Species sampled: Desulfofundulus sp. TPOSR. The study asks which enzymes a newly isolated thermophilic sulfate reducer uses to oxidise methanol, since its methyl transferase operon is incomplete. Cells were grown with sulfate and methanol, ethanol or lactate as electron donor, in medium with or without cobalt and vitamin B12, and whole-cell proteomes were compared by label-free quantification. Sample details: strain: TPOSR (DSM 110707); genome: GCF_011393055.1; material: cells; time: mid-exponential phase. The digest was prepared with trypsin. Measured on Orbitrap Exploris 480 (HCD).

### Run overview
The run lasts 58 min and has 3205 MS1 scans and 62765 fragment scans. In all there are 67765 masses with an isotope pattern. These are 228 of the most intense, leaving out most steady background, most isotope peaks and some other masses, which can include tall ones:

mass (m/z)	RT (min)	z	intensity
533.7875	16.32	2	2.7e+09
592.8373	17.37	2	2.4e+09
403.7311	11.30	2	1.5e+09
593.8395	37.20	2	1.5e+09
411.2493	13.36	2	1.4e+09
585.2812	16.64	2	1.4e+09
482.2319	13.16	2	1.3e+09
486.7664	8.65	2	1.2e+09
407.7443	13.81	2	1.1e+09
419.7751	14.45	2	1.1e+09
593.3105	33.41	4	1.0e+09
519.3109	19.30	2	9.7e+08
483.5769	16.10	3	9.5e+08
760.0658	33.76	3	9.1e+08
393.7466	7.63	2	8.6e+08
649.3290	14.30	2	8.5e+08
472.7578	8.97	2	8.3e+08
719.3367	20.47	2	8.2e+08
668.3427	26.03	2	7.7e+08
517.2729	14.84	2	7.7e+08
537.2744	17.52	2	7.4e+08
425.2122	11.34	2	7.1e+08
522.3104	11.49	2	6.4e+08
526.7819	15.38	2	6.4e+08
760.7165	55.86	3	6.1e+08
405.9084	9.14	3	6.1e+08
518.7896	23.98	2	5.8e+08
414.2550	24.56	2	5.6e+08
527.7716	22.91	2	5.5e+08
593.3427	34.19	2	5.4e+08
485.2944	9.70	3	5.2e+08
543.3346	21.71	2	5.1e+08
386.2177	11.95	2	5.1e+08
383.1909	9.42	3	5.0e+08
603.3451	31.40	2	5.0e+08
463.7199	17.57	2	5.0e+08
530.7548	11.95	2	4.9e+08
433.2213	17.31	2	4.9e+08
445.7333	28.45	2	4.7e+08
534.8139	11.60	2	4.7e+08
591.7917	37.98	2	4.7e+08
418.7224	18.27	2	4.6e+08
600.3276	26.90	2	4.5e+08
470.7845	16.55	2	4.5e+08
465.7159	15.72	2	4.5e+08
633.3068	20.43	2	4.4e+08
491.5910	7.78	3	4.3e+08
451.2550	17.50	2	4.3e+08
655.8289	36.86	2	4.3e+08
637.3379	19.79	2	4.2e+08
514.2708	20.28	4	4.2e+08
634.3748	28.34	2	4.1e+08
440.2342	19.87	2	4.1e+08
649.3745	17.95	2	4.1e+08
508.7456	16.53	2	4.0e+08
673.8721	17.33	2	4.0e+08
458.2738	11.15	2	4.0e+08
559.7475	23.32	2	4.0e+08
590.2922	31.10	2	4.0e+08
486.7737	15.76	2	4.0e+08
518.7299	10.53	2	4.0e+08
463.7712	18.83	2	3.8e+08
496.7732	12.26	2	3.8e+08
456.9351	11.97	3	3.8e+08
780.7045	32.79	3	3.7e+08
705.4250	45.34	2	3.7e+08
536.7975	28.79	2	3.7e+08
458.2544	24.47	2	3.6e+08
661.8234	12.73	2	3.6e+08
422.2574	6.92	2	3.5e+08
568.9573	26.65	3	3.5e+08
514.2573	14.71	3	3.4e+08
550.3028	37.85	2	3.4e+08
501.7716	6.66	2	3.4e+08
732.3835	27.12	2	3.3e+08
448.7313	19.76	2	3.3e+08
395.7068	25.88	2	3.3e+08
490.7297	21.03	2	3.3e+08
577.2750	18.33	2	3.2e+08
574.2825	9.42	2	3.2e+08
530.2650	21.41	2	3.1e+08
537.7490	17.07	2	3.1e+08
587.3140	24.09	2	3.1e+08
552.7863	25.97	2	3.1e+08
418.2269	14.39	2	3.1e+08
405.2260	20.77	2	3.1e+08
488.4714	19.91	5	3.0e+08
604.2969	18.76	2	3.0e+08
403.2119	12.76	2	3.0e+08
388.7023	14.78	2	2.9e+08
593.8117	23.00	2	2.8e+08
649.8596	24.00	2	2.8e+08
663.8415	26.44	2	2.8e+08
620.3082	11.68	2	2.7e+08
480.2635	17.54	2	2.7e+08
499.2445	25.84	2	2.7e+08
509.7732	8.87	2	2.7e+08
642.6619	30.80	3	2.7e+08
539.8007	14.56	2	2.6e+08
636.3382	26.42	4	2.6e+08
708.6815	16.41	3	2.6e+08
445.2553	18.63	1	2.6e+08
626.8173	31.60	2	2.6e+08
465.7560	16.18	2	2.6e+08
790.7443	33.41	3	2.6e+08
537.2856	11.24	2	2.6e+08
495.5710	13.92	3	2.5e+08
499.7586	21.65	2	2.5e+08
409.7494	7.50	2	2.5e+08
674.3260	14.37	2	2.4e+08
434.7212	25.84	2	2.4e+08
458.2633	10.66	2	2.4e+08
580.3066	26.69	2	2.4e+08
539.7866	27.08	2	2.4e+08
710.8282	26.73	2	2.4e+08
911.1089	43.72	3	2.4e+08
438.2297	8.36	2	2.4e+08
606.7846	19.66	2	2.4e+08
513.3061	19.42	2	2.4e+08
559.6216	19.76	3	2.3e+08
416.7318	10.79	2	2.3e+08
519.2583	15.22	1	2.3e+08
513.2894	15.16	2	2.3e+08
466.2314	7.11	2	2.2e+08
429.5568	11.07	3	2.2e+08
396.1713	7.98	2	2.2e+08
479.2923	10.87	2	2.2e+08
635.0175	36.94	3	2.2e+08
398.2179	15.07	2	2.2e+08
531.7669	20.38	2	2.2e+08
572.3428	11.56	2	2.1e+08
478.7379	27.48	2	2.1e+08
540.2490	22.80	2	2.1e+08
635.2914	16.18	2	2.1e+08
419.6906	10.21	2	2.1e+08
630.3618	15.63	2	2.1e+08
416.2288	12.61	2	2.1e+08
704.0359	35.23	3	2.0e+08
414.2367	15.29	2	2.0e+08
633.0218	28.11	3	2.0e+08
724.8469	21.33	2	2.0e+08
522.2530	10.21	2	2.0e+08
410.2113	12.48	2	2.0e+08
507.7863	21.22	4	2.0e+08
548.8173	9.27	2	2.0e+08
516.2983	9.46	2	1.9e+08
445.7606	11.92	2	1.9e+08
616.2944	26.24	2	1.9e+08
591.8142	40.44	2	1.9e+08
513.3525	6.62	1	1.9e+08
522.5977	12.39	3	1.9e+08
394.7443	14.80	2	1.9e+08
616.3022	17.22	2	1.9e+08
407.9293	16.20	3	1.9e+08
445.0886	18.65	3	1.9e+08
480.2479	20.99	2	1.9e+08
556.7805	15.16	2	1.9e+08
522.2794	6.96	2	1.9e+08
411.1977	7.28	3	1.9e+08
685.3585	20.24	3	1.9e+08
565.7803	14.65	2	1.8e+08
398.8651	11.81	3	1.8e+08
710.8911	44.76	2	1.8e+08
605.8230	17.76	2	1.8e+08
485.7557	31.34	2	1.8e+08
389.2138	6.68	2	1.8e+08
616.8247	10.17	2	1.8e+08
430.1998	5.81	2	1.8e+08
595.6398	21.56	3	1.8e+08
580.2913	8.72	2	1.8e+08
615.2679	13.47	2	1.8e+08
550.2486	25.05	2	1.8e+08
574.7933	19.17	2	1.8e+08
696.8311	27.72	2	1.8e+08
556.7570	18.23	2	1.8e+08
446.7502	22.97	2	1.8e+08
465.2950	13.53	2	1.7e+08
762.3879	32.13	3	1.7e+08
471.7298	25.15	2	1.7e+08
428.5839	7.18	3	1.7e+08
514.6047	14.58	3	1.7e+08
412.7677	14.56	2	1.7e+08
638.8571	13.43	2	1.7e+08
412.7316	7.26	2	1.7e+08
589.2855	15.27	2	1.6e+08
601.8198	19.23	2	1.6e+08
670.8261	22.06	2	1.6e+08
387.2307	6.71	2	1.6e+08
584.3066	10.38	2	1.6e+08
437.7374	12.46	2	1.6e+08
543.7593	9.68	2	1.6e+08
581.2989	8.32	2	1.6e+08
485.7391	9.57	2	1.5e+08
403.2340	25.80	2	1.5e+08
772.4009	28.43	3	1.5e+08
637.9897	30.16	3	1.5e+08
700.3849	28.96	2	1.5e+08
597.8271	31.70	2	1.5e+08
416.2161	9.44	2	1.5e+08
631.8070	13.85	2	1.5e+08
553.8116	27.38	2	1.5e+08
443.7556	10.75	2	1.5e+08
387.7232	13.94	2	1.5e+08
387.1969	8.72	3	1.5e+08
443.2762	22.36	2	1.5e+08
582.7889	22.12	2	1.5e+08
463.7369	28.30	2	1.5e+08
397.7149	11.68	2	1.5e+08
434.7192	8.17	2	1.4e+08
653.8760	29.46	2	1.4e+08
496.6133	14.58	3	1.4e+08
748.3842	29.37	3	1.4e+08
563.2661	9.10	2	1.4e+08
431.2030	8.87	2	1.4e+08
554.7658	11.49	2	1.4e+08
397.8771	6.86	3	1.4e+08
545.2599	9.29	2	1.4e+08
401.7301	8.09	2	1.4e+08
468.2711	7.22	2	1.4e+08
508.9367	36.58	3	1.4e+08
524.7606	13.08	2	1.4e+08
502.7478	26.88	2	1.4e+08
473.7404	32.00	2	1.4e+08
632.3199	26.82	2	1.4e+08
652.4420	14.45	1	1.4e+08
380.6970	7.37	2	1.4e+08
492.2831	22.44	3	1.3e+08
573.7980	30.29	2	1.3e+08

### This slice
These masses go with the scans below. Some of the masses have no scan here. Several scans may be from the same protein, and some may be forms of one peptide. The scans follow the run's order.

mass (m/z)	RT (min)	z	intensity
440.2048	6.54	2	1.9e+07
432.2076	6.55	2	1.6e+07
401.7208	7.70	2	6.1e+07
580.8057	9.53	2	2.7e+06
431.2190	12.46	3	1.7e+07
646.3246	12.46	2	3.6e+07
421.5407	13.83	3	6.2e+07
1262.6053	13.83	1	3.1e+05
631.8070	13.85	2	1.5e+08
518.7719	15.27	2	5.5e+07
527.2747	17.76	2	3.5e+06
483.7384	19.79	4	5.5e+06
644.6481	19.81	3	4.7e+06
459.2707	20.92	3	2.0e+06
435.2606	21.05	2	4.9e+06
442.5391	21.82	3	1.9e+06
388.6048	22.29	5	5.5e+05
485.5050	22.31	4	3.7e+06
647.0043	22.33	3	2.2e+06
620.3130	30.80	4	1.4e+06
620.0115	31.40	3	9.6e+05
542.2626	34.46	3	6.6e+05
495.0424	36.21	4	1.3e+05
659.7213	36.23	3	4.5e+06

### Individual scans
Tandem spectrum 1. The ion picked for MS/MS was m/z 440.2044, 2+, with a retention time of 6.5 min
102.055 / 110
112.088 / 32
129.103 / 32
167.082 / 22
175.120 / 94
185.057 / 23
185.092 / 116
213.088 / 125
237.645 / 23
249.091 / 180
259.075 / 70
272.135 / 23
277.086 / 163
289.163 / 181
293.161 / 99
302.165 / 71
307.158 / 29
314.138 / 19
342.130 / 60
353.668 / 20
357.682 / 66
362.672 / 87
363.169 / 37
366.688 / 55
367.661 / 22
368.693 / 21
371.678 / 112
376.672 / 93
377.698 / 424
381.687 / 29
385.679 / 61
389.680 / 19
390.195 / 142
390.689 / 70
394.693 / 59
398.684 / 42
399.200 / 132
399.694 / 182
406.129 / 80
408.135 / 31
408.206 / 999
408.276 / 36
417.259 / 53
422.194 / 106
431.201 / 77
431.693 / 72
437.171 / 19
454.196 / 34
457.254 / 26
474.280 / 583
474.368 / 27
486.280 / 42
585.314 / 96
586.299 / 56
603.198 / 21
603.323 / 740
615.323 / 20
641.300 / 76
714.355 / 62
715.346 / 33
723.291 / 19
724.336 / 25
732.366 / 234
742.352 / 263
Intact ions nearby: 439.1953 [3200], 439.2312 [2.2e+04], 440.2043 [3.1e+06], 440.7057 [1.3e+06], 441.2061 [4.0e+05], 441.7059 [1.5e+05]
Match: M[Oxidation]EEGKNR (confidence 99%)
Identified fragments:
| m/z | ion |
|---|---|
| 102.055 | Imm-E |
| 112.088 | Imm-R-NH3 |
| 175.120 | y1 |
| 213.088 | b2-CH4SO |
| 237.645 | y4++ |
| 249.091 | a2 |
| 259.075 | b2-H2O |
| 272.135 | y2-NH3 |
| 277.086 | b2 |
| 289.163 | y2 |
| 293.161 | y5-H2O++ |
| 302.165 | y5++ |
| 342.130 | b3-CH4SO |
| 357.682 | y6-H2O++ |
| 366.688 | y6++ |
| 406.129 | b3 |
| 408.206 | p-CH4SO++ |
| 417.259 | y3 |
| 431.201 | p-H2O++ |
| 431.693 | p-NH3++ |
| 457.254 | y4-NH3 |
| 474.280 | y4 |
| 585.314 | y5-H2O |
| 586.299 | y5-NH3 |
| 603.323 | y5 |
| 714.355 | y6-H2O |
| 715.346 | y6-NH3 |
| 732.366 | y6 |

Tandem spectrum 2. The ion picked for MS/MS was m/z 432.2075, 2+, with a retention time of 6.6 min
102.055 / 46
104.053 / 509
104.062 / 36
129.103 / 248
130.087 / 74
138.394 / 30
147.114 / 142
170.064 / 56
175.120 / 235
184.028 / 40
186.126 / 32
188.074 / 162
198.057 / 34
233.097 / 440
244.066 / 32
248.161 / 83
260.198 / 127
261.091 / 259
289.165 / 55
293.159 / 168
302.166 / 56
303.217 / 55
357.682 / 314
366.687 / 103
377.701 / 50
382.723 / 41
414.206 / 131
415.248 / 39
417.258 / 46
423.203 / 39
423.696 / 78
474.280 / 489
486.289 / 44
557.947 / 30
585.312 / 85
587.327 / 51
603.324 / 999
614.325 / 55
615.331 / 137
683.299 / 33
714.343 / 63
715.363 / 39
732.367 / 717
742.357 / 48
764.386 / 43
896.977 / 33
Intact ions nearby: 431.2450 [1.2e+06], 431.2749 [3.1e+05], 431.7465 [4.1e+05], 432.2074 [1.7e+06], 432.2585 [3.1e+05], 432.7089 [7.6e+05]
Compared with scan 1, this peptide measures about 15.99 Da lighter. Shared peaks include scan 1's y1, y2, y3, y4, y5, y5++, y6 and y6++. Moved by the same mass: that scan's b2 to 261.091.
Match: MEEGKNR (confidence 99%)
Identified fragments:
| m/z | ion |
|---|---|
| 102.055 | Imm-E |
| 104.053 | Imm-M |
| 175.120 | y1 |
| 186.126 | internal-GK |
| 233.097 | a2 |
| 261.091 | b2 |
| 289.165 | y2 |
| 293.159 | y5-H2O++ |
| 302.166 | y5++ |
| 357.682 | y6-H2O++ |
| 366.687 | y6++ |
| 417.258 | y3 |
| 423.203 | p-H2O++ |
| 423.696 | p-NH3++ |
| 474.280 | y4 |
| 585.312 | y5-H2O |
| 603.324 | y5 |
| 732.367 | y6 |

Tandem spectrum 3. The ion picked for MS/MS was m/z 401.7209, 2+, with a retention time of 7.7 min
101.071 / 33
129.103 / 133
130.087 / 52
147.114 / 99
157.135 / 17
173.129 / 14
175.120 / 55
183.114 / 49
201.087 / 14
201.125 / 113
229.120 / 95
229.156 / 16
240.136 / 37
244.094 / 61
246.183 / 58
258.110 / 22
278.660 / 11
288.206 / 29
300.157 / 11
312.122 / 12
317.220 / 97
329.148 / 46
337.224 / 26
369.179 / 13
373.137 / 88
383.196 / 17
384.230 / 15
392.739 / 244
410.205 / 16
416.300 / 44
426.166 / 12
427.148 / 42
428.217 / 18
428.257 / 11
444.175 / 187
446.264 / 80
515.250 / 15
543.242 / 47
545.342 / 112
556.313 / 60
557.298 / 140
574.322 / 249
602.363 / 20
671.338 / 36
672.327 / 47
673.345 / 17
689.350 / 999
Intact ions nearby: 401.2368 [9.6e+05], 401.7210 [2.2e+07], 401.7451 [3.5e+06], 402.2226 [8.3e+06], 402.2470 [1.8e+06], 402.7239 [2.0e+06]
Match: IDQEAVK (confidence 99%)
Identified fragments:
| m/z | ion |
|---|---|
| 101.071 | Imm-Q |
| 129.103 | y1-H2O |
| 130.087 | y1-NH3 |
| 147.114 | y1 |
| 201.087 | internal-EA |
| 201.125 | a2 |
| 229.120 | b2 |
| 229.156 | y2-NH3 |
| 244.094 | internal-DQ |
| 246.183 | y2 |
| 258.110 | internal-QE |
| 278.660 | y5-H2O++ |
| 300.157 | internal-EAV |
| 317.220 | y3 |
| 329.148 | internal-QEA |
| 373.137 | internal-DQE |
| 428.217 | internal-QEAV |
| 428.257 | y4-H2O |
| 444.175 | internal-DQEA |
| 446.264 | y4 |
| 556.313 | y5-H2O |
| 557.298 | y5-NH3 |
| 574.322 | y5 |
| 671.338 | y6-H2O |
| 672.327 | y6-NH3 |
| 689.350 | y6 |

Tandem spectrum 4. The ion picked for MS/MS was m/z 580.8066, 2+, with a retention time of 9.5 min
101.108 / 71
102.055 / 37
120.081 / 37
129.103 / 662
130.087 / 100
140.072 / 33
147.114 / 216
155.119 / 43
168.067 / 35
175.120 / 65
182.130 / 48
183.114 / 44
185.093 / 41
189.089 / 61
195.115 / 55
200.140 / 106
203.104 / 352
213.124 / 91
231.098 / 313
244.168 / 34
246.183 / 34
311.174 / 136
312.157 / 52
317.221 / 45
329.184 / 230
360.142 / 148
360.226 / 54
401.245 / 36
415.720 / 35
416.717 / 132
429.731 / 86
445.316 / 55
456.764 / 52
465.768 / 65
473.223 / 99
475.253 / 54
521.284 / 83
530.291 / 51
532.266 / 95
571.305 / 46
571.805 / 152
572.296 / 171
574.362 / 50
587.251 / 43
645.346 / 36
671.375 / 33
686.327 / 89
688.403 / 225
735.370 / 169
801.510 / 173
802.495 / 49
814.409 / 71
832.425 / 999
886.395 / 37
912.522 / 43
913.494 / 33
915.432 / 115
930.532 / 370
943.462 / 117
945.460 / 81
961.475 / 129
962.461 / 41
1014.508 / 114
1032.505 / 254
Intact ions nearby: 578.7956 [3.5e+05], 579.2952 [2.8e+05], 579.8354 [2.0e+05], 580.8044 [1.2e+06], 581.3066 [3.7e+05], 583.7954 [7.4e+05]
Match: KAEPPYDNVK (confidence 99%)
Identified fragments:
| m/z | ion |
|---|---|
| 101.108 | a1 |
| 102.055 | Imm-E |
| 129.103 | y1-H2O |
| 130.087 | y1-NH3 |
| 147.114 | y1 |
| 182.130 | b2-H2O |
| 183.114 | b2-NH3 |
| 195.115 | internal-PP |
| 200.140 | b2 |
| 246.183 | y2 |
| 311.174 | b3-H2O |
| 312.157 | b3-NH3 |
| 329.184 | b3 |
| 360.226 | y3 |
| 416.717 | y7++ |
| 475.253 | y4 |
| 571.805 | p-H2O++ |
| 572.296 | p-NH3++ |
| 587.251 | internal-PPYDN |
| 735.370 | y6 |
| 814.409 | y7-H2O |
| 832.425 | y7 |
| 915.432 | b8 |
| 943.462 | y8-H2O |
| 961.475 | y8 |
| 1032.505 | y9 |

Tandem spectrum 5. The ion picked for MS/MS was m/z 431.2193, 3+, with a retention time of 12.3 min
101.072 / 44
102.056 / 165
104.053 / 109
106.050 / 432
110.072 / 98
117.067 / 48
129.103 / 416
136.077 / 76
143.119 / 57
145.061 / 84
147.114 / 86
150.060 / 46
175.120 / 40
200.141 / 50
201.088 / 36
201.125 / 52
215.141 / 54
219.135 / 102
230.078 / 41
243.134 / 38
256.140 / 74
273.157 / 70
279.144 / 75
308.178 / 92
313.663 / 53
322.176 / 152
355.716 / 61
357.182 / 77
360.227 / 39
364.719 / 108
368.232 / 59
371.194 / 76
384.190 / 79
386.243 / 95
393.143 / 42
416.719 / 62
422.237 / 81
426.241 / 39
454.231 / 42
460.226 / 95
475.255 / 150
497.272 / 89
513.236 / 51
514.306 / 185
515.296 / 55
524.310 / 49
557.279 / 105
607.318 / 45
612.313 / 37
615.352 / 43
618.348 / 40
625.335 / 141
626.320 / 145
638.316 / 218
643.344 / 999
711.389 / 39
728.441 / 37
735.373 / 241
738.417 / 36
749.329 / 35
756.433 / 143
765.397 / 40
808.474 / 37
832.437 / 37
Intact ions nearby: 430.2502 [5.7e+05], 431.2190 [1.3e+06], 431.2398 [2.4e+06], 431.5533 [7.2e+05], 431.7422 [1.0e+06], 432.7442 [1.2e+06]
Compared with scan 4, the neutral mass is about 131.04 Da heavier. The peaks in common include scan 4's y1, y3, y4, y6 and y7++. Moved by the same mass: scan 4's b3 to 460.226 (b4 here).
Match: MKAEPPYDNVK (confidence 99%)
Identified fragments:
| m/z | ion |
|---|---|
| 102.056 | Imm-E |
| 104.053 | Imm-M |
| 129.103 | y1-H2O |
| 136.077 | Imm-Y |
| 147.114 | y1 |
| 279.144 | b5++ |
| 360.227 | y3 |
| 416.719 | y7++ |
| 460.226 | b4 |
| 475.255 | y4 |
| 557.279 | b5 |
| 638.316 | y5 |
| 735.373 | y6 |

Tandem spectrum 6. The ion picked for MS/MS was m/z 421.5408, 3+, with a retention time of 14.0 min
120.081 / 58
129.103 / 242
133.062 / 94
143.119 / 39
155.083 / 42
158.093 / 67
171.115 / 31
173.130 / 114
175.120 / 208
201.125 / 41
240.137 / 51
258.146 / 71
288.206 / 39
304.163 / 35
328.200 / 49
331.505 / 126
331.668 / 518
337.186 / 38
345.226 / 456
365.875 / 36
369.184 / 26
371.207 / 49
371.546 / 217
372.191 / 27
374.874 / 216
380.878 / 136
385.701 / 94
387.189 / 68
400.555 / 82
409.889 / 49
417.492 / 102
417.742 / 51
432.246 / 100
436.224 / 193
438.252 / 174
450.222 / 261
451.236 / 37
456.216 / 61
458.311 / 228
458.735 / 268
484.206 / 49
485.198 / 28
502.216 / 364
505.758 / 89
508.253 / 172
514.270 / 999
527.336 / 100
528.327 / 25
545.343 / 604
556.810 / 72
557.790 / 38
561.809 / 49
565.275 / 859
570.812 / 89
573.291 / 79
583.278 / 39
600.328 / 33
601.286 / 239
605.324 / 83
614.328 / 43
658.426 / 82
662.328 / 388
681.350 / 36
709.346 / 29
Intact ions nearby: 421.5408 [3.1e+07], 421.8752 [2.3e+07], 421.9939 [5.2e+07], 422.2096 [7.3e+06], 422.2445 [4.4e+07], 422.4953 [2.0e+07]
Match: KEEDVPGGFER (confidence 99%)
Identified fragments:
| m/z | ion |
|---|---|
| 120.081 | Imm-F |
| 158.093 | y1-NH3 |
| 175.120 | y1 |
| 240.137 | b2-H2O |
| 258.146 | b2 |
| 304.163 | y2 |
| 331.668 | y6++ |
| 387.189 | b3 |
| 451.236 | y3 |
| 484.206 | b4-H2O |
| 502.216 | b4 |
| 508.253 | y4 |
| 565.275 | y5 |
| 573.291 | a5 |
| 583.278 | b5-H2O |
| 601.286 | b5 |
| 662.328 | y6 |

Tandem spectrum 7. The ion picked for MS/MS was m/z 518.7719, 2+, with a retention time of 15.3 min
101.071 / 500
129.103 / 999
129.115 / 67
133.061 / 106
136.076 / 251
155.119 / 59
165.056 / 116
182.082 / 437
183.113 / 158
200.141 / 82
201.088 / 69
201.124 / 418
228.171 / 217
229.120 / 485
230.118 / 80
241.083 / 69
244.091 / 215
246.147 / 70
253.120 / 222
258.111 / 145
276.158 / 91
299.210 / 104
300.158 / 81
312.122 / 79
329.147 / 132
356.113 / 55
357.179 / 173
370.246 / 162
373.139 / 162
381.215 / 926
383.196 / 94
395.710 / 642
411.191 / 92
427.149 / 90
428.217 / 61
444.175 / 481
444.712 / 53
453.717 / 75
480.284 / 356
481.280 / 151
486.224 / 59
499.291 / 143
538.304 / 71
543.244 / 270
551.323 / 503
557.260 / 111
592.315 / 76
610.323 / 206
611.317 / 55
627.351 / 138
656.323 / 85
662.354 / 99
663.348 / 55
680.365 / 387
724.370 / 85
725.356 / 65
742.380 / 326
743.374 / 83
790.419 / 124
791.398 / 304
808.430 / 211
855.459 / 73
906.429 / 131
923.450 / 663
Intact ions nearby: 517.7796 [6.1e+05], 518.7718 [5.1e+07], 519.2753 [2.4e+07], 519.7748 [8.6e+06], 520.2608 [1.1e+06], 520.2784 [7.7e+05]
Against scan 3, this peptide measures about 234.10 Da heavier. Shared peaks include that scan's b2. Moved by the same mass: scan 3's y1 to 381.215 (y3 here), y2 to 480.284 (y4 here), y3 to 551.323 (y5 here), y4 to 680.365 (y6 here), y5 to 808.430 (y7 here).
Match: IDQEAVKAY (confidence 99%)
Identified fragments:
| m/z | ion |
|---|---|
| 101.071 | Imm-Q |
| 136.076 | Imm-Y |
| 182.082 | y1 |
| 200.141 | internal-KA |
| 201.088 | internal-EA |
| 201.124 | a2 |
| 228.171 | internal-VK |
| 229.120 | b2 |
| 253.120 | y2 |
| 258.111 | internal-QE |
| 299.210 | internal-AVK |
| 300.158 | internal-EAV |
| 329.147 | internal-QEA |
| 357.179 | b3 |
| 370.246 | internal-AVKA |
| 373.139 | internal-DQE |
| 381.215 | y3 |
| 395.710 | y7-H2O++ |
| 428.217 | internal-QEAV |
| 444.175 | internal-DQEA |
| 453.717 | y8-NH3++ |
| 480.284 | y4 |
| 486.224 | b4 |
| 551.323 | y5 |
| 557.260 | b5 |
| 656.323 | b6 |
| 662.354 | y6-H2O |
| 680.365 | y6 |
| 790.419 | y7-H2O |
| 791.398 | y7-NH3 |
| 808.430 | y7 |
| 855.459 | b8 |
| 906.429 | y8-NH3 |
| 923.450 | y8 |

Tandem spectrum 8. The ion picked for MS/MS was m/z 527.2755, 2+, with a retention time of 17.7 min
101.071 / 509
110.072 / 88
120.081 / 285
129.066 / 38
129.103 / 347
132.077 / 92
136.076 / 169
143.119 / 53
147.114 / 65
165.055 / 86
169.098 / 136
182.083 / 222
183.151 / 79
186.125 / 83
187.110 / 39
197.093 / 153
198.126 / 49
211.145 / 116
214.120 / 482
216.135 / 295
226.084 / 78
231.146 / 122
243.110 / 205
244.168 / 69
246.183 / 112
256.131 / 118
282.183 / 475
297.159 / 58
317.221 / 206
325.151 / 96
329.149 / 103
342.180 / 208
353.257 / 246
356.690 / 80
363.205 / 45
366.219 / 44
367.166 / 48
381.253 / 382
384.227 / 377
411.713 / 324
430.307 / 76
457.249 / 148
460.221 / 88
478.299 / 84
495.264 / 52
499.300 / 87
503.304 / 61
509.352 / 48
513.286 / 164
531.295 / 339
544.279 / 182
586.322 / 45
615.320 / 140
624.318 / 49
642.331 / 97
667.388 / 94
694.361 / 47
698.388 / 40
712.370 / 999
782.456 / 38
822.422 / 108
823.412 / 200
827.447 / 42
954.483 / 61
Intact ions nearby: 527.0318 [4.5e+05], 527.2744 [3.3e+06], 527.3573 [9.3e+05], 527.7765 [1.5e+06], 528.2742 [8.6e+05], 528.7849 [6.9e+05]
Match: VNQPASKFY (confidence 99%)
Identified fragments:
| m/z | ion |
|---|---|
| 101.071 | Imm-Q |
| 120.081 | Imm-F |
| 136.076 | Imm-Y |
| 169.098 | internal-PA |
| 182.083 | y1 |
| 186.125 | a2 |
| 197.093 | b2-NH3 |
| 198.126 | internal-SK-H2O |
| 214.120 | b2 |
| 216.135 | internal-SK |
| 243.110 | internal-NQ |
| 256.131 | internal-PAS |
| 297.159 | internal-QPA |
| 325.151 | b3-NH3 |
| 329.149 | y2 |
| 342.180 | b3 |
| 356.690 | y6++ |
| 363.205 | b7++ |
| 384.227 | internal-PASK |
| 411.713 | y7-H2O++ |
| 457.249 | y3 |
| 531.295 | internal-PASKF |
| 544.279 | y4 |
| 615.320 | y5 |
| 694.361 | y6-H2O |
| 712.370 | y6 |
| 822.422 | y7-H2O |
| 823.412 | y7-NH3 |
| 954.483 | y8 |

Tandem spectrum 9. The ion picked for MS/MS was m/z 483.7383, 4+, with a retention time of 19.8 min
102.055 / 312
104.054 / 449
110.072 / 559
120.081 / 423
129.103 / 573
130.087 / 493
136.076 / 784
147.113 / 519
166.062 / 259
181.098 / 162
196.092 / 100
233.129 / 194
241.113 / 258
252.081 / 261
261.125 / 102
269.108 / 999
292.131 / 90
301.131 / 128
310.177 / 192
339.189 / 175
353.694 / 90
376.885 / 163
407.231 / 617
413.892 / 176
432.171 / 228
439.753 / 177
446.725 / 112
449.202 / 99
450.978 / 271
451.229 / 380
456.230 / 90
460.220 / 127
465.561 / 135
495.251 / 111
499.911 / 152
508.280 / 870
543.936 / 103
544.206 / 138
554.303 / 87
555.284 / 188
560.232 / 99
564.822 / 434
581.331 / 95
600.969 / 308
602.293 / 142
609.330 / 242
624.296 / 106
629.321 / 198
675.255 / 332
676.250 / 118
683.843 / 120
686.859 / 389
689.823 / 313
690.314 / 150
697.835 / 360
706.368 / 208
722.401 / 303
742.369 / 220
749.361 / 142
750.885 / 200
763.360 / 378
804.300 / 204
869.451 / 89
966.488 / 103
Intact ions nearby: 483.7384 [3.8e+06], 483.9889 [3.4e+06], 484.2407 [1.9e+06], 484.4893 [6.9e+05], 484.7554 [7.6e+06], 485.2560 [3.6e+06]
Match: MHYQDELHRPAFPYK (confidence 99%)
Identified fragments:
| m/z | ion |
|---|---|
| 102.055 | Imm-E |
| 104.054 | Imm-M |
| 110.072 | Imm-H |
| 120.081 | Imm-F |
| 129.103 | y1-H2O |
| 130.087 | y1-NH3 |
| 136.076 | Imm-Y |
| 147.113 | y1 |
| 233.129 | internal-PY-CO |
| 241.113 | a2 |
| 261.125 | internal-PY |
| 269.108 | b2 |
| 292.131 | internal-YQ |
| 301.131 | internal-HY |
| 310.177 | y2 |
| 339.189 | y8+++ |
| 376.885 | y9+++ |
| 407.231 | y3 |
| 432.171 | b3 |
| 439.753 | y7++ |
| 450.978 | y14++++ |
| 451.229 | y14++++ iso1 |
| 460.220 | b11+++ |
| 508.280 | y8++ |
| 554.303 | y4 |
| 555.284 | y13+++ |
| 560.232 | b4 |
| 564.822 | y9++ |
| 600.969 | y14+++ |
| 675.255 | b5 |
| 686.859 | y11++ |
| 689.823 | b11++ |
| 722.401 | y6 |
| 742.369 | y12-NH3++ |
| 750.885 | y12++ |
| 763.360 | b12++ |
| 804.300 | b6 |

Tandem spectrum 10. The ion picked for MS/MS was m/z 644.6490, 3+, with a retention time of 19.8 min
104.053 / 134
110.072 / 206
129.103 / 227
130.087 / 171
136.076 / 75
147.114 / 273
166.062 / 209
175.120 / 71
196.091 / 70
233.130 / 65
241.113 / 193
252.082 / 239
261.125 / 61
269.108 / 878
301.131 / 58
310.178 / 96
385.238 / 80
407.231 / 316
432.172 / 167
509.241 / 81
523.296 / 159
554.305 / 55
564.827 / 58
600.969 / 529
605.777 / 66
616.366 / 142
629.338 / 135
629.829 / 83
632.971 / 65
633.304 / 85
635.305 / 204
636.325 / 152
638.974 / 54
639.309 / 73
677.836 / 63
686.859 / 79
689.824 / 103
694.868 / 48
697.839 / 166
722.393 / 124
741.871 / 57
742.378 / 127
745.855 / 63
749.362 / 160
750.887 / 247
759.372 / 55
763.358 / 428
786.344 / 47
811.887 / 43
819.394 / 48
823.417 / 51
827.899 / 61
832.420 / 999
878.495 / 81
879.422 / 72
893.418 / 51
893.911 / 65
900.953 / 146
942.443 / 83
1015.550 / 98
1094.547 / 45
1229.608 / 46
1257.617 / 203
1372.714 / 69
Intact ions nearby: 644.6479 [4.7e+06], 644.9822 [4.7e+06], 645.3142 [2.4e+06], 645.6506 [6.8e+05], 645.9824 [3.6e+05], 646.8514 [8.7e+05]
Same neutral mass as scan 9, in a different charge state and at about the same time. Shared peaks include that scan's y2, y3, y4, y6, y9++, y11++, y12++ and y14+++.
Match: MHYQDELHRPAFPYK (confidence 99%)
Identified fragments:
| m/z | ion |
|---|---|
| 104.053 | Imm-M |
| 110.072 | Imm-H |
| 129.103 | y1-H2O |
| 130.087 | y1-NH3 |
| 136.076 | Imm-Y |
| 147.114 | y1 |
| 233.130 | internal-PY-CO |
| 241.113 | a2 |
| 261.125 | internal-PY |
| 269.108 | b2 |
| 301.131 | internal-HY |
| 310.178 | y2 |
| 407.231 | y3 |
| 432.172 | b3 |
| 554.305 | y4 |
| 564.827 | y9++ |
| 600.969 | y14+++ |
| 605.777 | b9++ |
| 638.974 | p-NH3+++ |
| 639.309 | p-NH3+++ iso1 |
| 686.859 | y11++ |
| 689.824 | b11++ |
| 722.393 | y6 |
| 742.378 | y12-NH3++ |
| 750.887 | y12++ |
| 763.358 | b12++ |
| 811.887 | b13++ |
| 823.417 | y13-H2O++ |
| 832.420 | y13++ |
| 878.495 | y7 |
| 893.418 | b14++ |
| 900.953 | y14++ |
| 1015.550 | y8 |
| 1372.714 | y11 |

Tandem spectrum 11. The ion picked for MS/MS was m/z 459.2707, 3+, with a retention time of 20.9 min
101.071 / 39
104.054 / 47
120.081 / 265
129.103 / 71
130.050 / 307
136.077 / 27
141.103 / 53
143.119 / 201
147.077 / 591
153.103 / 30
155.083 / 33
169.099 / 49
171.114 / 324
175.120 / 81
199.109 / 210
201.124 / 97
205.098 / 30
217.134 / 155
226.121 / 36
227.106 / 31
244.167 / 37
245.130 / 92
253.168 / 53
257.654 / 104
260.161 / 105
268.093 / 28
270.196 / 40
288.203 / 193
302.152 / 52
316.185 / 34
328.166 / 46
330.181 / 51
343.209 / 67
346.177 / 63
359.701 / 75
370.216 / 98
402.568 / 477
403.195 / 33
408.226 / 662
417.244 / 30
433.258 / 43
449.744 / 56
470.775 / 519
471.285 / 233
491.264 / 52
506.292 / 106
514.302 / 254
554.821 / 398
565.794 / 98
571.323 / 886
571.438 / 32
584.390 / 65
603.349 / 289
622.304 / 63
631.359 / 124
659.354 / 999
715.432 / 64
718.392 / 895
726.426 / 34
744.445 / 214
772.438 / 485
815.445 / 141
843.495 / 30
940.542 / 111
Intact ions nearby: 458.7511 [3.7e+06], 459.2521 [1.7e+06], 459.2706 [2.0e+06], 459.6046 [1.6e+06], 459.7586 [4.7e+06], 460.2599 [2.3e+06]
Match: GLPPAPQMIKAPR (confidence 99%)
Identified fragments:
| m/z | ion |
|---|---|
| 101.071 | Imm-Q |
| 104.054 | Imm-M |
| 143.119 | a2 |
| 153.103 | b2-H2O |
| 171.114 | b2 |
| 175.120 | y1 |
| 343.209 | y3 |
| 370.216 | y10+++ |
| 402.568 | y11+++ |
| 470.775 | y8++ |
| 491.264 | internal-PPAPQ |
| 506.292 | y9++ |
| 554.821 | y10++ |
| 584.390 | y5 |
| 603.349 | y11++ |
| 622.304 | internal-PPAPQM |
| 715.432 | y6 |
| 843.495 | y7 |
| 940.542 | y8 |

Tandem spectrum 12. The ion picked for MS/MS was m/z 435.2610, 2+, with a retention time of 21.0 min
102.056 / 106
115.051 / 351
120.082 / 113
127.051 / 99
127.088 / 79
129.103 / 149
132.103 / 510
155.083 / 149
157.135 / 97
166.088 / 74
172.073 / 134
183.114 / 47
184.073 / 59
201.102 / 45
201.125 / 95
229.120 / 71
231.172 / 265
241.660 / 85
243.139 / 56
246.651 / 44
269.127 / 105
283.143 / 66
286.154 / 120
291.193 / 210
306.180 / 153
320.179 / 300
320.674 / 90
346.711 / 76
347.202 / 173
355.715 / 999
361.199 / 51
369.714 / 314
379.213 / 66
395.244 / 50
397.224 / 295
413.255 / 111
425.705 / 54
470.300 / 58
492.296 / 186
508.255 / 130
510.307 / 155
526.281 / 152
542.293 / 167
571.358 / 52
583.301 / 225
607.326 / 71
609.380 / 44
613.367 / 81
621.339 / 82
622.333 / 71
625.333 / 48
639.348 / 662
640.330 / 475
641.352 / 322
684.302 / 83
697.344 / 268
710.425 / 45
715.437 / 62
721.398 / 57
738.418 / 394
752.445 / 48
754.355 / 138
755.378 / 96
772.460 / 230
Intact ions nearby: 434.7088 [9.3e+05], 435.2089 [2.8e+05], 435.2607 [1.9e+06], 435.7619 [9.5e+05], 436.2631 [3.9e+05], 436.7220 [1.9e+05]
Match: PGNKLEVL (confidence 99%)
Identified fragments:
| m/z | ion |
|---|---|
| 102.056 | Imm-E |
| 127.088 | a2 |
| 132.103 | y1 |
| 155.083 | b2 |
| 231.172 | y2 |
| 246.651 | b5-H2O++ |
| 269.127 | b3 |
| 320.179 | b6++ |
| 361.199 | b7-NH3++ |
| 369.714 | b7++ |
| 379.213 | b4-H2O |
| 397.224 | b4 |
| 413.255 | internal-GNKL |
| 470.300 | internal-KLEV |
| 492.296 | b5-H2O |
| 510.307 | b5 |
| 621.339 | b6-H2O |
| 639.348 | b6 |
| 710.425 | a7 |
| 715.437 | y6 |
| 721.398 | b7-NH3 |
| 738.418 | b7 |
| 772.460 | y7 |

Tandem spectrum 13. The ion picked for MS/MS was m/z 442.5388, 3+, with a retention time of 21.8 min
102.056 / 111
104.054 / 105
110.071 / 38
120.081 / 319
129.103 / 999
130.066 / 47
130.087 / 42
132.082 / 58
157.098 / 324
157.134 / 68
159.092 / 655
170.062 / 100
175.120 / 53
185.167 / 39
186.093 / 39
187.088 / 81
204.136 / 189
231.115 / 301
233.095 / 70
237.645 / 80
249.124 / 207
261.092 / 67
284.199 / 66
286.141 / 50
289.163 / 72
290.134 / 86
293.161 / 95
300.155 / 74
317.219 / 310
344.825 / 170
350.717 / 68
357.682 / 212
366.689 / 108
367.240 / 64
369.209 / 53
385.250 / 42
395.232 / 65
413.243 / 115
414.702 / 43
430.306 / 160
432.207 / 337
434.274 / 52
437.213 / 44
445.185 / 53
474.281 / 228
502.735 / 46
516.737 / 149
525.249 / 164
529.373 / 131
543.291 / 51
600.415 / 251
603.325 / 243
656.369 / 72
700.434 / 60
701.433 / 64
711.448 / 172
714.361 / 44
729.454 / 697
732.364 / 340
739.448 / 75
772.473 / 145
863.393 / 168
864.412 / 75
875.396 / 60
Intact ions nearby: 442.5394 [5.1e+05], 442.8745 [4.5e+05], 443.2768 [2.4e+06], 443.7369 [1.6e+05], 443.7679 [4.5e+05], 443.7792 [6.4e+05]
Against scan 2, this peptide measures about 462.19 Da heavier. Shared peaks include that scan's y1, y2, y4, y5, y6 and y6++.
Match: EFWMEEGKNR (confidence 99%)
Identified fragments:
| m/z | ion |
|---|---|
| 102.056 | a1 |
| 104.054 | Imm-M |
| 120.081 | Imm-F |
| 159.092 | Imm-W |
| 175.120 | y1 |
| 237.645 | y4++ |
| 249.124 | a2 |
| 289.163 | y2 |
| 293.161 | y5-H2O++ |
| 357.682 | y6-H2O++ |
| 366.689 | y6++ |
| 432.207 | y7++ |
| 445.185 | b3-H2O |
| 474.281 | y4 |
| 516.737 | y8-NH3++ |
| 525.249 | y8++ |
| 603.325 | y5 |
| 714.361 | y6-H2O |
| 732.364 | y6 |

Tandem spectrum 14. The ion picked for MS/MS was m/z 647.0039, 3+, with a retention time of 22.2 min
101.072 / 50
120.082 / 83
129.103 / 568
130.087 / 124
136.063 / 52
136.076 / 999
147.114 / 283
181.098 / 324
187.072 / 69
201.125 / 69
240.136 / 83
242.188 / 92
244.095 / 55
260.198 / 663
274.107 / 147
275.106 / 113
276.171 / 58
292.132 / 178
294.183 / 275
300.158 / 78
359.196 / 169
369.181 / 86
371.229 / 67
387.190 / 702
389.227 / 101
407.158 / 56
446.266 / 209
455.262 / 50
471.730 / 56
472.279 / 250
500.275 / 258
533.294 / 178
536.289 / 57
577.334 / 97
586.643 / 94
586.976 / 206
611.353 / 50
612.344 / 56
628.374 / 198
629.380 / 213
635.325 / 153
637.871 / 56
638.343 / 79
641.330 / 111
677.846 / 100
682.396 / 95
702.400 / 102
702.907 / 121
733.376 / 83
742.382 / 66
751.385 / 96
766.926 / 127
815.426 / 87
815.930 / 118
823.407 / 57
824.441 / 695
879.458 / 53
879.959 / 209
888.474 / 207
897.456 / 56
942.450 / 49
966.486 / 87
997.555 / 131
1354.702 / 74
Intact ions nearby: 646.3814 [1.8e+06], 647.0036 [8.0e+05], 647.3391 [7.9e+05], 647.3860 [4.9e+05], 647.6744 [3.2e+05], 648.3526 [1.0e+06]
Match: YQDELHRPAFPYKFK (confidence 99%)
Identified fragments:
| m/z | ion |
|---|---|
| 101.072 | Imm-Q |
| 120.082 | Imm-F |
| 129.103 | y1-H2O |
| 130.087 | y1-NH3 |
| 136.076 | Imm-Y |
| 147.114 | y1 |
| 244.095 | internal-QD |
| 275.106 | b2-NH3 |
| 276.171 | y2-H2O |
| 292.132 | b2 |
| 294.183 | y2 |
| 407.158 | b3 |
| 471.730 | b7++ |
| 536.289 | internal-FPYK |
| 577.334 | y9++ |
| 641.330 | p-NH3+++ |
| 682.396 | y5 |
| 702.400 | y11++ |
| 702.907 | y11++ iso1 |
| 766.926 | y12++ |
| 815.426 | y13-H2O++ |
| 815.930 | y13-NH3++ |
| 823.407 | b13++ |
| 824.441 | y13++ |
| 879.458 | y14-H2O++ |
| 879.959 | y14-NH3++ |
| 888.474 | y14++ |
| 942.450 | b7 |
| 997.555 | y8 |

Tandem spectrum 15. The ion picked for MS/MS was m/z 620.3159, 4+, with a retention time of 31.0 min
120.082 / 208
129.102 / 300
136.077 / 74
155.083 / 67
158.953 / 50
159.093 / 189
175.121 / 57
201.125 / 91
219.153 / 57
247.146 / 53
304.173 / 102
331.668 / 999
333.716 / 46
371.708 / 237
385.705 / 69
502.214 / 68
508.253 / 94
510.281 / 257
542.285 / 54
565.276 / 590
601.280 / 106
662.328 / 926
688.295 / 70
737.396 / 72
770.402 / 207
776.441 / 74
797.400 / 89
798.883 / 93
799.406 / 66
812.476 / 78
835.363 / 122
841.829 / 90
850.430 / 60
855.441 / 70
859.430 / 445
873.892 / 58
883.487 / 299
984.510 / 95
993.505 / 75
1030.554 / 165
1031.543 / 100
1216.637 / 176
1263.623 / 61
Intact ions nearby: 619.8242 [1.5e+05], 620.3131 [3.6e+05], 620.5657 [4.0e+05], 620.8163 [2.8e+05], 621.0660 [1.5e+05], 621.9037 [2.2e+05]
Relative to scan 6, the neutral mass is about 1215.63 Da heavier. Shared peaks include that scan's y1, y4, y5, y6 and y6++.
Match: APRANPYIFWKEEDVPGGFER (confidence 99%)
Identified fragments:
| m/z | ion |
|---|---|
| 120.082 | Imm-F |
| 136.077 | Imm-Y |
| 155.083 | internal-PG |
| 159.093 | Imm-W |
| 175.121 | y1 |
| 304.173 | b6++ |
| 331.668 | y6++ |
| 385.705 | b7++ |
| 508.253 | y4 |
| 510.281 | b5 |
| 565.276 | y5 |
| 662.328 | y6 |
| 737.396 | b12++ |
| 770.402 | b7 |
| 850.430 | b14-H2O++ |
| 859.430 | b14++ |
| 883.487 | b8 |
| 1030.554 | b9 |
| 1216.637 | b10 |

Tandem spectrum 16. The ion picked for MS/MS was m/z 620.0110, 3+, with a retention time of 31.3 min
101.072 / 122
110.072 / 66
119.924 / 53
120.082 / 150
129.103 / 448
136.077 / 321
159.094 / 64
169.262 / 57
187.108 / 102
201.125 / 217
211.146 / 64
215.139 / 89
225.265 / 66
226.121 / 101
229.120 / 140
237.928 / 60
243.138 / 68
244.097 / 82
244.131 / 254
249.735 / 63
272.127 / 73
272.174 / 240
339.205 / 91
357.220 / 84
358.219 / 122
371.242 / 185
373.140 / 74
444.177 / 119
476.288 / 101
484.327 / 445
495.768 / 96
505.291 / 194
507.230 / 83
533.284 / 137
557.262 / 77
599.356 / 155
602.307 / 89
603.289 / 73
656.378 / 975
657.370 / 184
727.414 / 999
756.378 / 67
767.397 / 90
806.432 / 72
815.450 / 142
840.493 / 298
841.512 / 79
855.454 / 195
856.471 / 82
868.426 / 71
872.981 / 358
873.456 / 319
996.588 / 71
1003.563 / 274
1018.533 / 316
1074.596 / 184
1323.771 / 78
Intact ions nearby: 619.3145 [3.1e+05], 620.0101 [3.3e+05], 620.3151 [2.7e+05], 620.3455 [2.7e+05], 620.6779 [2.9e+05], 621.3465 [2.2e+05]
Against scan 7, this peptide measures about 821.48 Da heavier. The peaks in common include that scan's b2, b5 and b8. Shifted by that mass: scan 7's y1 to 1003.563 (y9 here), y2 to 1074.596 (y10 here).
Match: IDQEAVKAYIAGDIVPR (confidence 99%)
Identified fragments:
| m/z | ion |
|---|---|
| 101.072 | Imm-Q |
| 136.077 | Imm-Y |
| 201.125 | a2 |
| 229.120 | b2 |
| 272.174 | y2 |
| 371.242 | y3 |
| 373.140 | internal-DQE |
| 444.177 | internal-DQEA |
| 476.288 | internal-KAYI |
| 484.327 | y4 |
| 557.262 | b5 |
| 599.356 | y5 |
| 656.378 | y6 |
| 727.414 | y7 |
| 767.397 | b7-NH3 |
| 815.450 | y15++ |
| 840.493 | y8 |
| 855.454 | b8 |
| 872.981 | y16++ |
| 1003.563 | y9 |
| 1018.533 | b9 |
| 1074.596 | y10 |

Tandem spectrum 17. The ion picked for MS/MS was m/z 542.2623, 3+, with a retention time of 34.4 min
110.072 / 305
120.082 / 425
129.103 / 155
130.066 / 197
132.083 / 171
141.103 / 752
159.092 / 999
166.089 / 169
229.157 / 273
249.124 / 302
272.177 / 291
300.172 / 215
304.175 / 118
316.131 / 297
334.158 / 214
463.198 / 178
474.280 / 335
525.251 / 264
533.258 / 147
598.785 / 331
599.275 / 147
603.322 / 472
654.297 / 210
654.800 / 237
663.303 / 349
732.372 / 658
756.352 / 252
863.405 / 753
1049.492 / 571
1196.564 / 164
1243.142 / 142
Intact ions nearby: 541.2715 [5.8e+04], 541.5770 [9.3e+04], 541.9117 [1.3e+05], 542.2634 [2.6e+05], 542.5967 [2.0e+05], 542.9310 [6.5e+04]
Relative to scan 13, the neutral mass is about 299.17 Da heavier. Shared peaks include scan 13's y4, y5, y6 and y8++.
Match: IWEFWMEEGKNR (confidence 99%)
Identified fragments:
| m/z | ion |
|---|---|
| 120.082 | Imm-F |
| 159.092 | Imm-W |
| 272.177 | a2 |
| 300.172 | b2 |
| 316.131 | internal-WE |
| 334.158 | internal-FW |
| 463.198 | internal-WEF |
| 474.280 | y4 |
| 525.251 | y8++ |
| 598.785 | y9++ |
| 603.322 | y5 |
| 654.297 | y10-H2O++ |
| 654.800 | y10-NH3++ |
| 663.303 | y10++ |
| 732.372 | y6 |
| 756.352 | y11++ |
| 863.405 | y7 |
| 1049.492 | y8 |
| 1196.564 | y9 |

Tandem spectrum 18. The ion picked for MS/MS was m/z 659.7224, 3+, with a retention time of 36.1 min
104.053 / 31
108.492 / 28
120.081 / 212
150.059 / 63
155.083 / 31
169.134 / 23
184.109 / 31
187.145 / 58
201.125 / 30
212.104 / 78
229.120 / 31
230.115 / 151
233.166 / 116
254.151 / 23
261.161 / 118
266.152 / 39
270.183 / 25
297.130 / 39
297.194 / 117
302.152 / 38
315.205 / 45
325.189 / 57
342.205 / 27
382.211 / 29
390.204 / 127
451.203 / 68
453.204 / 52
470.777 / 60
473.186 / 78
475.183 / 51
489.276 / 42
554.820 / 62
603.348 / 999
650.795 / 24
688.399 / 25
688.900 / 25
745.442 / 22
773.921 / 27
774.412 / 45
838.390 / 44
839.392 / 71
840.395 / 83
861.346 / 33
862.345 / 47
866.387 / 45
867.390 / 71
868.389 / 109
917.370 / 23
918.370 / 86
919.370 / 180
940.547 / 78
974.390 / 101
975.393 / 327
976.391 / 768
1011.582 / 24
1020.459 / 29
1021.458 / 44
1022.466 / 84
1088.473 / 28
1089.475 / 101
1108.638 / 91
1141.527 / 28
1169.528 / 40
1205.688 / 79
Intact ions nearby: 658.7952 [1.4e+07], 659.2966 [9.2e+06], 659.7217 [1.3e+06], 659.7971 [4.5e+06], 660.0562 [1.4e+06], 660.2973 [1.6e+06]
Against scan 11, the neutral mass is about 601.36 Da heavier. Recurring here: scan 11's y8, y8++, y10++ and y11++.
Match: FLEVIGLPPAPQMIKAPR (confidence 90%)
Identified fragments:
| m/z | ion |
|---|---|
| 104.053 | Imm-M |
| 120.081 | Imm-F |
| 233.166 | a2 |
| 261.161 | b2 |
| 266.152 | internal-PPA |
| 270.183 | internal-VIG |
| 297.194 | internal-KAP |
| 342.205 | internal-LEV |
| 390.204 | b3 |
| 470.777 | y8++ |
| 489.276 | b4 |
| 554.820 | y10++ |
| 603.348 | y11++ |
| 688.399 | y13++ |
| 688.900 | y13++ iso1 |
| 940.547 | y8 |
| 1011.582 | y9 |
| 1108.638 | y10 |
| 1205.688 | y11 |

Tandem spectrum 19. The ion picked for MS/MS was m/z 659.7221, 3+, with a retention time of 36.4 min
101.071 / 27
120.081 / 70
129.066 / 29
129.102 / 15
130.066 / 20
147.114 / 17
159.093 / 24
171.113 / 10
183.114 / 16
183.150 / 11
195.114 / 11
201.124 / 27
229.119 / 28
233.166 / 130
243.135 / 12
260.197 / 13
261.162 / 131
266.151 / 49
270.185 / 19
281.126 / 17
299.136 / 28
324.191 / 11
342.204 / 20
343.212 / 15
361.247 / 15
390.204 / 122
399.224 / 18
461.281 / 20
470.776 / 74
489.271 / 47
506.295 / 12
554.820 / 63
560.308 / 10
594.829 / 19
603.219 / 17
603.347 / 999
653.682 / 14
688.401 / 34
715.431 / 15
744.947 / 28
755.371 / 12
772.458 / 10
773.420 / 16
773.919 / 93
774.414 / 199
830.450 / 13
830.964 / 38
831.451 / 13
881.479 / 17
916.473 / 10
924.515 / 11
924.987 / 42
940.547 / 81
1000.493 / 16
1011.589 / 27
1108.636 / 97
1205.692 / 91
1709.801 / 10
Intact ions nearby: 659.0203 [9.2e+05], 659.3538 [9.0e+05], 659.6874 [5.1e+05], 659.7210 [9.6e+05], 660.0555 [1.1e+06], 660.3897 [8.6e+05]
Same precursor as scan 18 and at about the same time. Shared peaks include that scan's y8, y8++, y9, y10, y10++, y11, y11++ and y13++.
Match: FLEVIGLPPAPQMIKAPR (confidence 99%)
Identified fragments:
| m/z | ion |
|---|---|
| 101.071 | Imm-Q |
| 120.081 | Imm-F |
| 171.113 | internal-IG |
| 195.114 | internal-PP |
| 201.124 | internal-EV-CO |
| 229.119 | internal-EV |
| 233.166 | a2 |
| 243.135 | internal-LE |
| 261.162 | b2 |
| 266.151 | internal-PPA |
| 270.185 | internal-VIG |
| 324.191 | internal-LEV-H2O |
| 342.204 | internal-LEV |
| 343.212 | y3 |
| 390.204 | b3 |
| 399.224 | internal-EVIG |
| 461.281 | a4 |
| 470.776 | y8++ |
| 489.271 | b4 |
| 506.295 | y9++ |
| 554.820 | y10++ |
| 594.829 | y11-NH3++ |
| 603.347 | y11++ |
| 688.401 | y13++ |
| 715.431 | y6 |
| 744.947 | y14++ |
| 772.458 | b7 |
| 940.547 | y8 |
| 1011.589 | y9 |
| 1108.636 | y10 |
| 1205.692 | y11 |

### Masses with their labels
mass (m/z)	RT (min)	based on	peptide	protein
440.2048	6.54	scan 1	M[Oxidation]EEGKNR	Dissimilatory sulfite reductase alpha subunit (A0A1M6D9M2)
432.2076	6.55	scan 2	MEEGKNR	Dissimilatory sulfite reductase alpha subunit (A0A1M6D9M2)
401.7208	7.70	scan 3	IDQEAVK	Dissimilatory sulfite reductase alpha subunit (A0A1M6D9M2)
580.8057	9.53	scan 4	KAEPPYDNVK	Dissimilatory sulfite reductase alpha subunit (A0A1M6D9M2)
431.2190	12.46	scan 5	MKAEPPYDNVK	Dissimilatory sulfite reductase alpha subunit (A0A1M6D9M2)
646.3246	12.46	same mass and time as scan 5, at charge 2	MKAEPPYDNVK	Dissimilatory sulfite reductase alpha subunit (A0A1M6D9M2)
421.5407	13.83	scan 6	KEEDVPGGFER	Dissimilatory sulfite reductase alpha subunit (A0A1M6D9M2)
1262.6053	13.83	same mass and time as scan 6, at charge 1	KEEDVPGGFER	Dissimilatory sulfite reductase alpha subunit (A0A1M6D9M2)
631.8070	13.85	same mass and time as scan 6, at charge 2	KEEDVPGGFER	Dissimilatory sulfite reductase alpha subunit (A0A1M6D9M2)
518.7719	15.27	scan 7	IDQEAVKAY	Dissimilatory sulfite reductase alpha subunit (A0A1M6D9M2)
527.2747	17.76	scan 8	VNQPASKFY	Dissimilatory sulfite reductase alpha subunit (A0A1M6D9M2)
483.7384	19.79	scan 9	MHYQDELHRPAFPYK	Dissimilatory sulfite reductase alpha subunit (A0A1M6D9M2)
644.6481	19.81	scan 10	MHYQDELHRPAFPYK	Dissimilatory sulfite reductase alpha subunit (A0A1M6D9M2)
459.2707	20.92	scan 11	GLPPAPQMIKAPR	Dissimilatory sulfite reductase alpha subunit (A0A1M6D9M2)
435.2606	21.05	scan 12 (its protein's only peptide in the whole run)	PGNKLEVL	Acetyltransferase (A0A1M6IHG4) (rests on one peptide)
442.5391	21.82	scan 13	EFWMEEGKNR	Dissimilatory sulfite reductase alpha subunit (A0A1M6D9M2)
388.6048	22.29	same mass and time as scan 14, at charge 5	YQDELHRPAFPYKFK	Dissimilatory sulfite reductase alpha subunit (A0A1M6D9M2)
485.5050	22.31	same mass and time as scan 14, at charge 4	YQDELHRPAFPYKFK	Dissimilatory sulfite reductase alpha subunit (A0A1M6D9M2)
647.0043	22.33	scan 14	YQDELHRPAFPYKFK	Dissimilatory sulfite reductase alpha subunit (A0A1M6D9M2)
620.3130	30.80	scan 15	APRANPYIFWKEEDVPGGFER	Dissimilatory sulfite reductase alpha subunit (A0A1M6D9M2)
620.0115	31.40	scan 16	IDQEAVKAYIAGDIVPR	Dissimilatory sulfite reductase alpha subunit (A0A1M6D9M2)
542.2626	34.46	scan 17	IWEFWMEEGKNR	Dissimilatory sulfite reductase alpha subunit (A0A1M6D9M2)
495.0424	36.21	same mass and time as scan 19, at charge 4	FLEVIGLPPAPQMIKAPR	Dissimilatory sulfite reductase alpha subunit (A0A1M6D9M2)
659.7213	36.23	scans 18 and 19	FLEVIGLPPAPQMIKAPR	Dissimilatory sulfite reductase alpha subunit (A0A1M6D9M2)

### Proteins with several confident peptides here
- Scans 1, 2, 3, 4, 5, 6, 7, 8, 9, 10, 11, 13, 14, 15, 16, 17, 18 and 19: 15 peptides of Dissimilatory sulfite reductase alpha subunit (SAMN02745219_00872, A0A1M6D9M2, Desulfofundulus thermosubterraneus). These scans cover residues 136-144, 233-249, 280-296, 383-393, 399-410 and 425-460 of its 471 residues.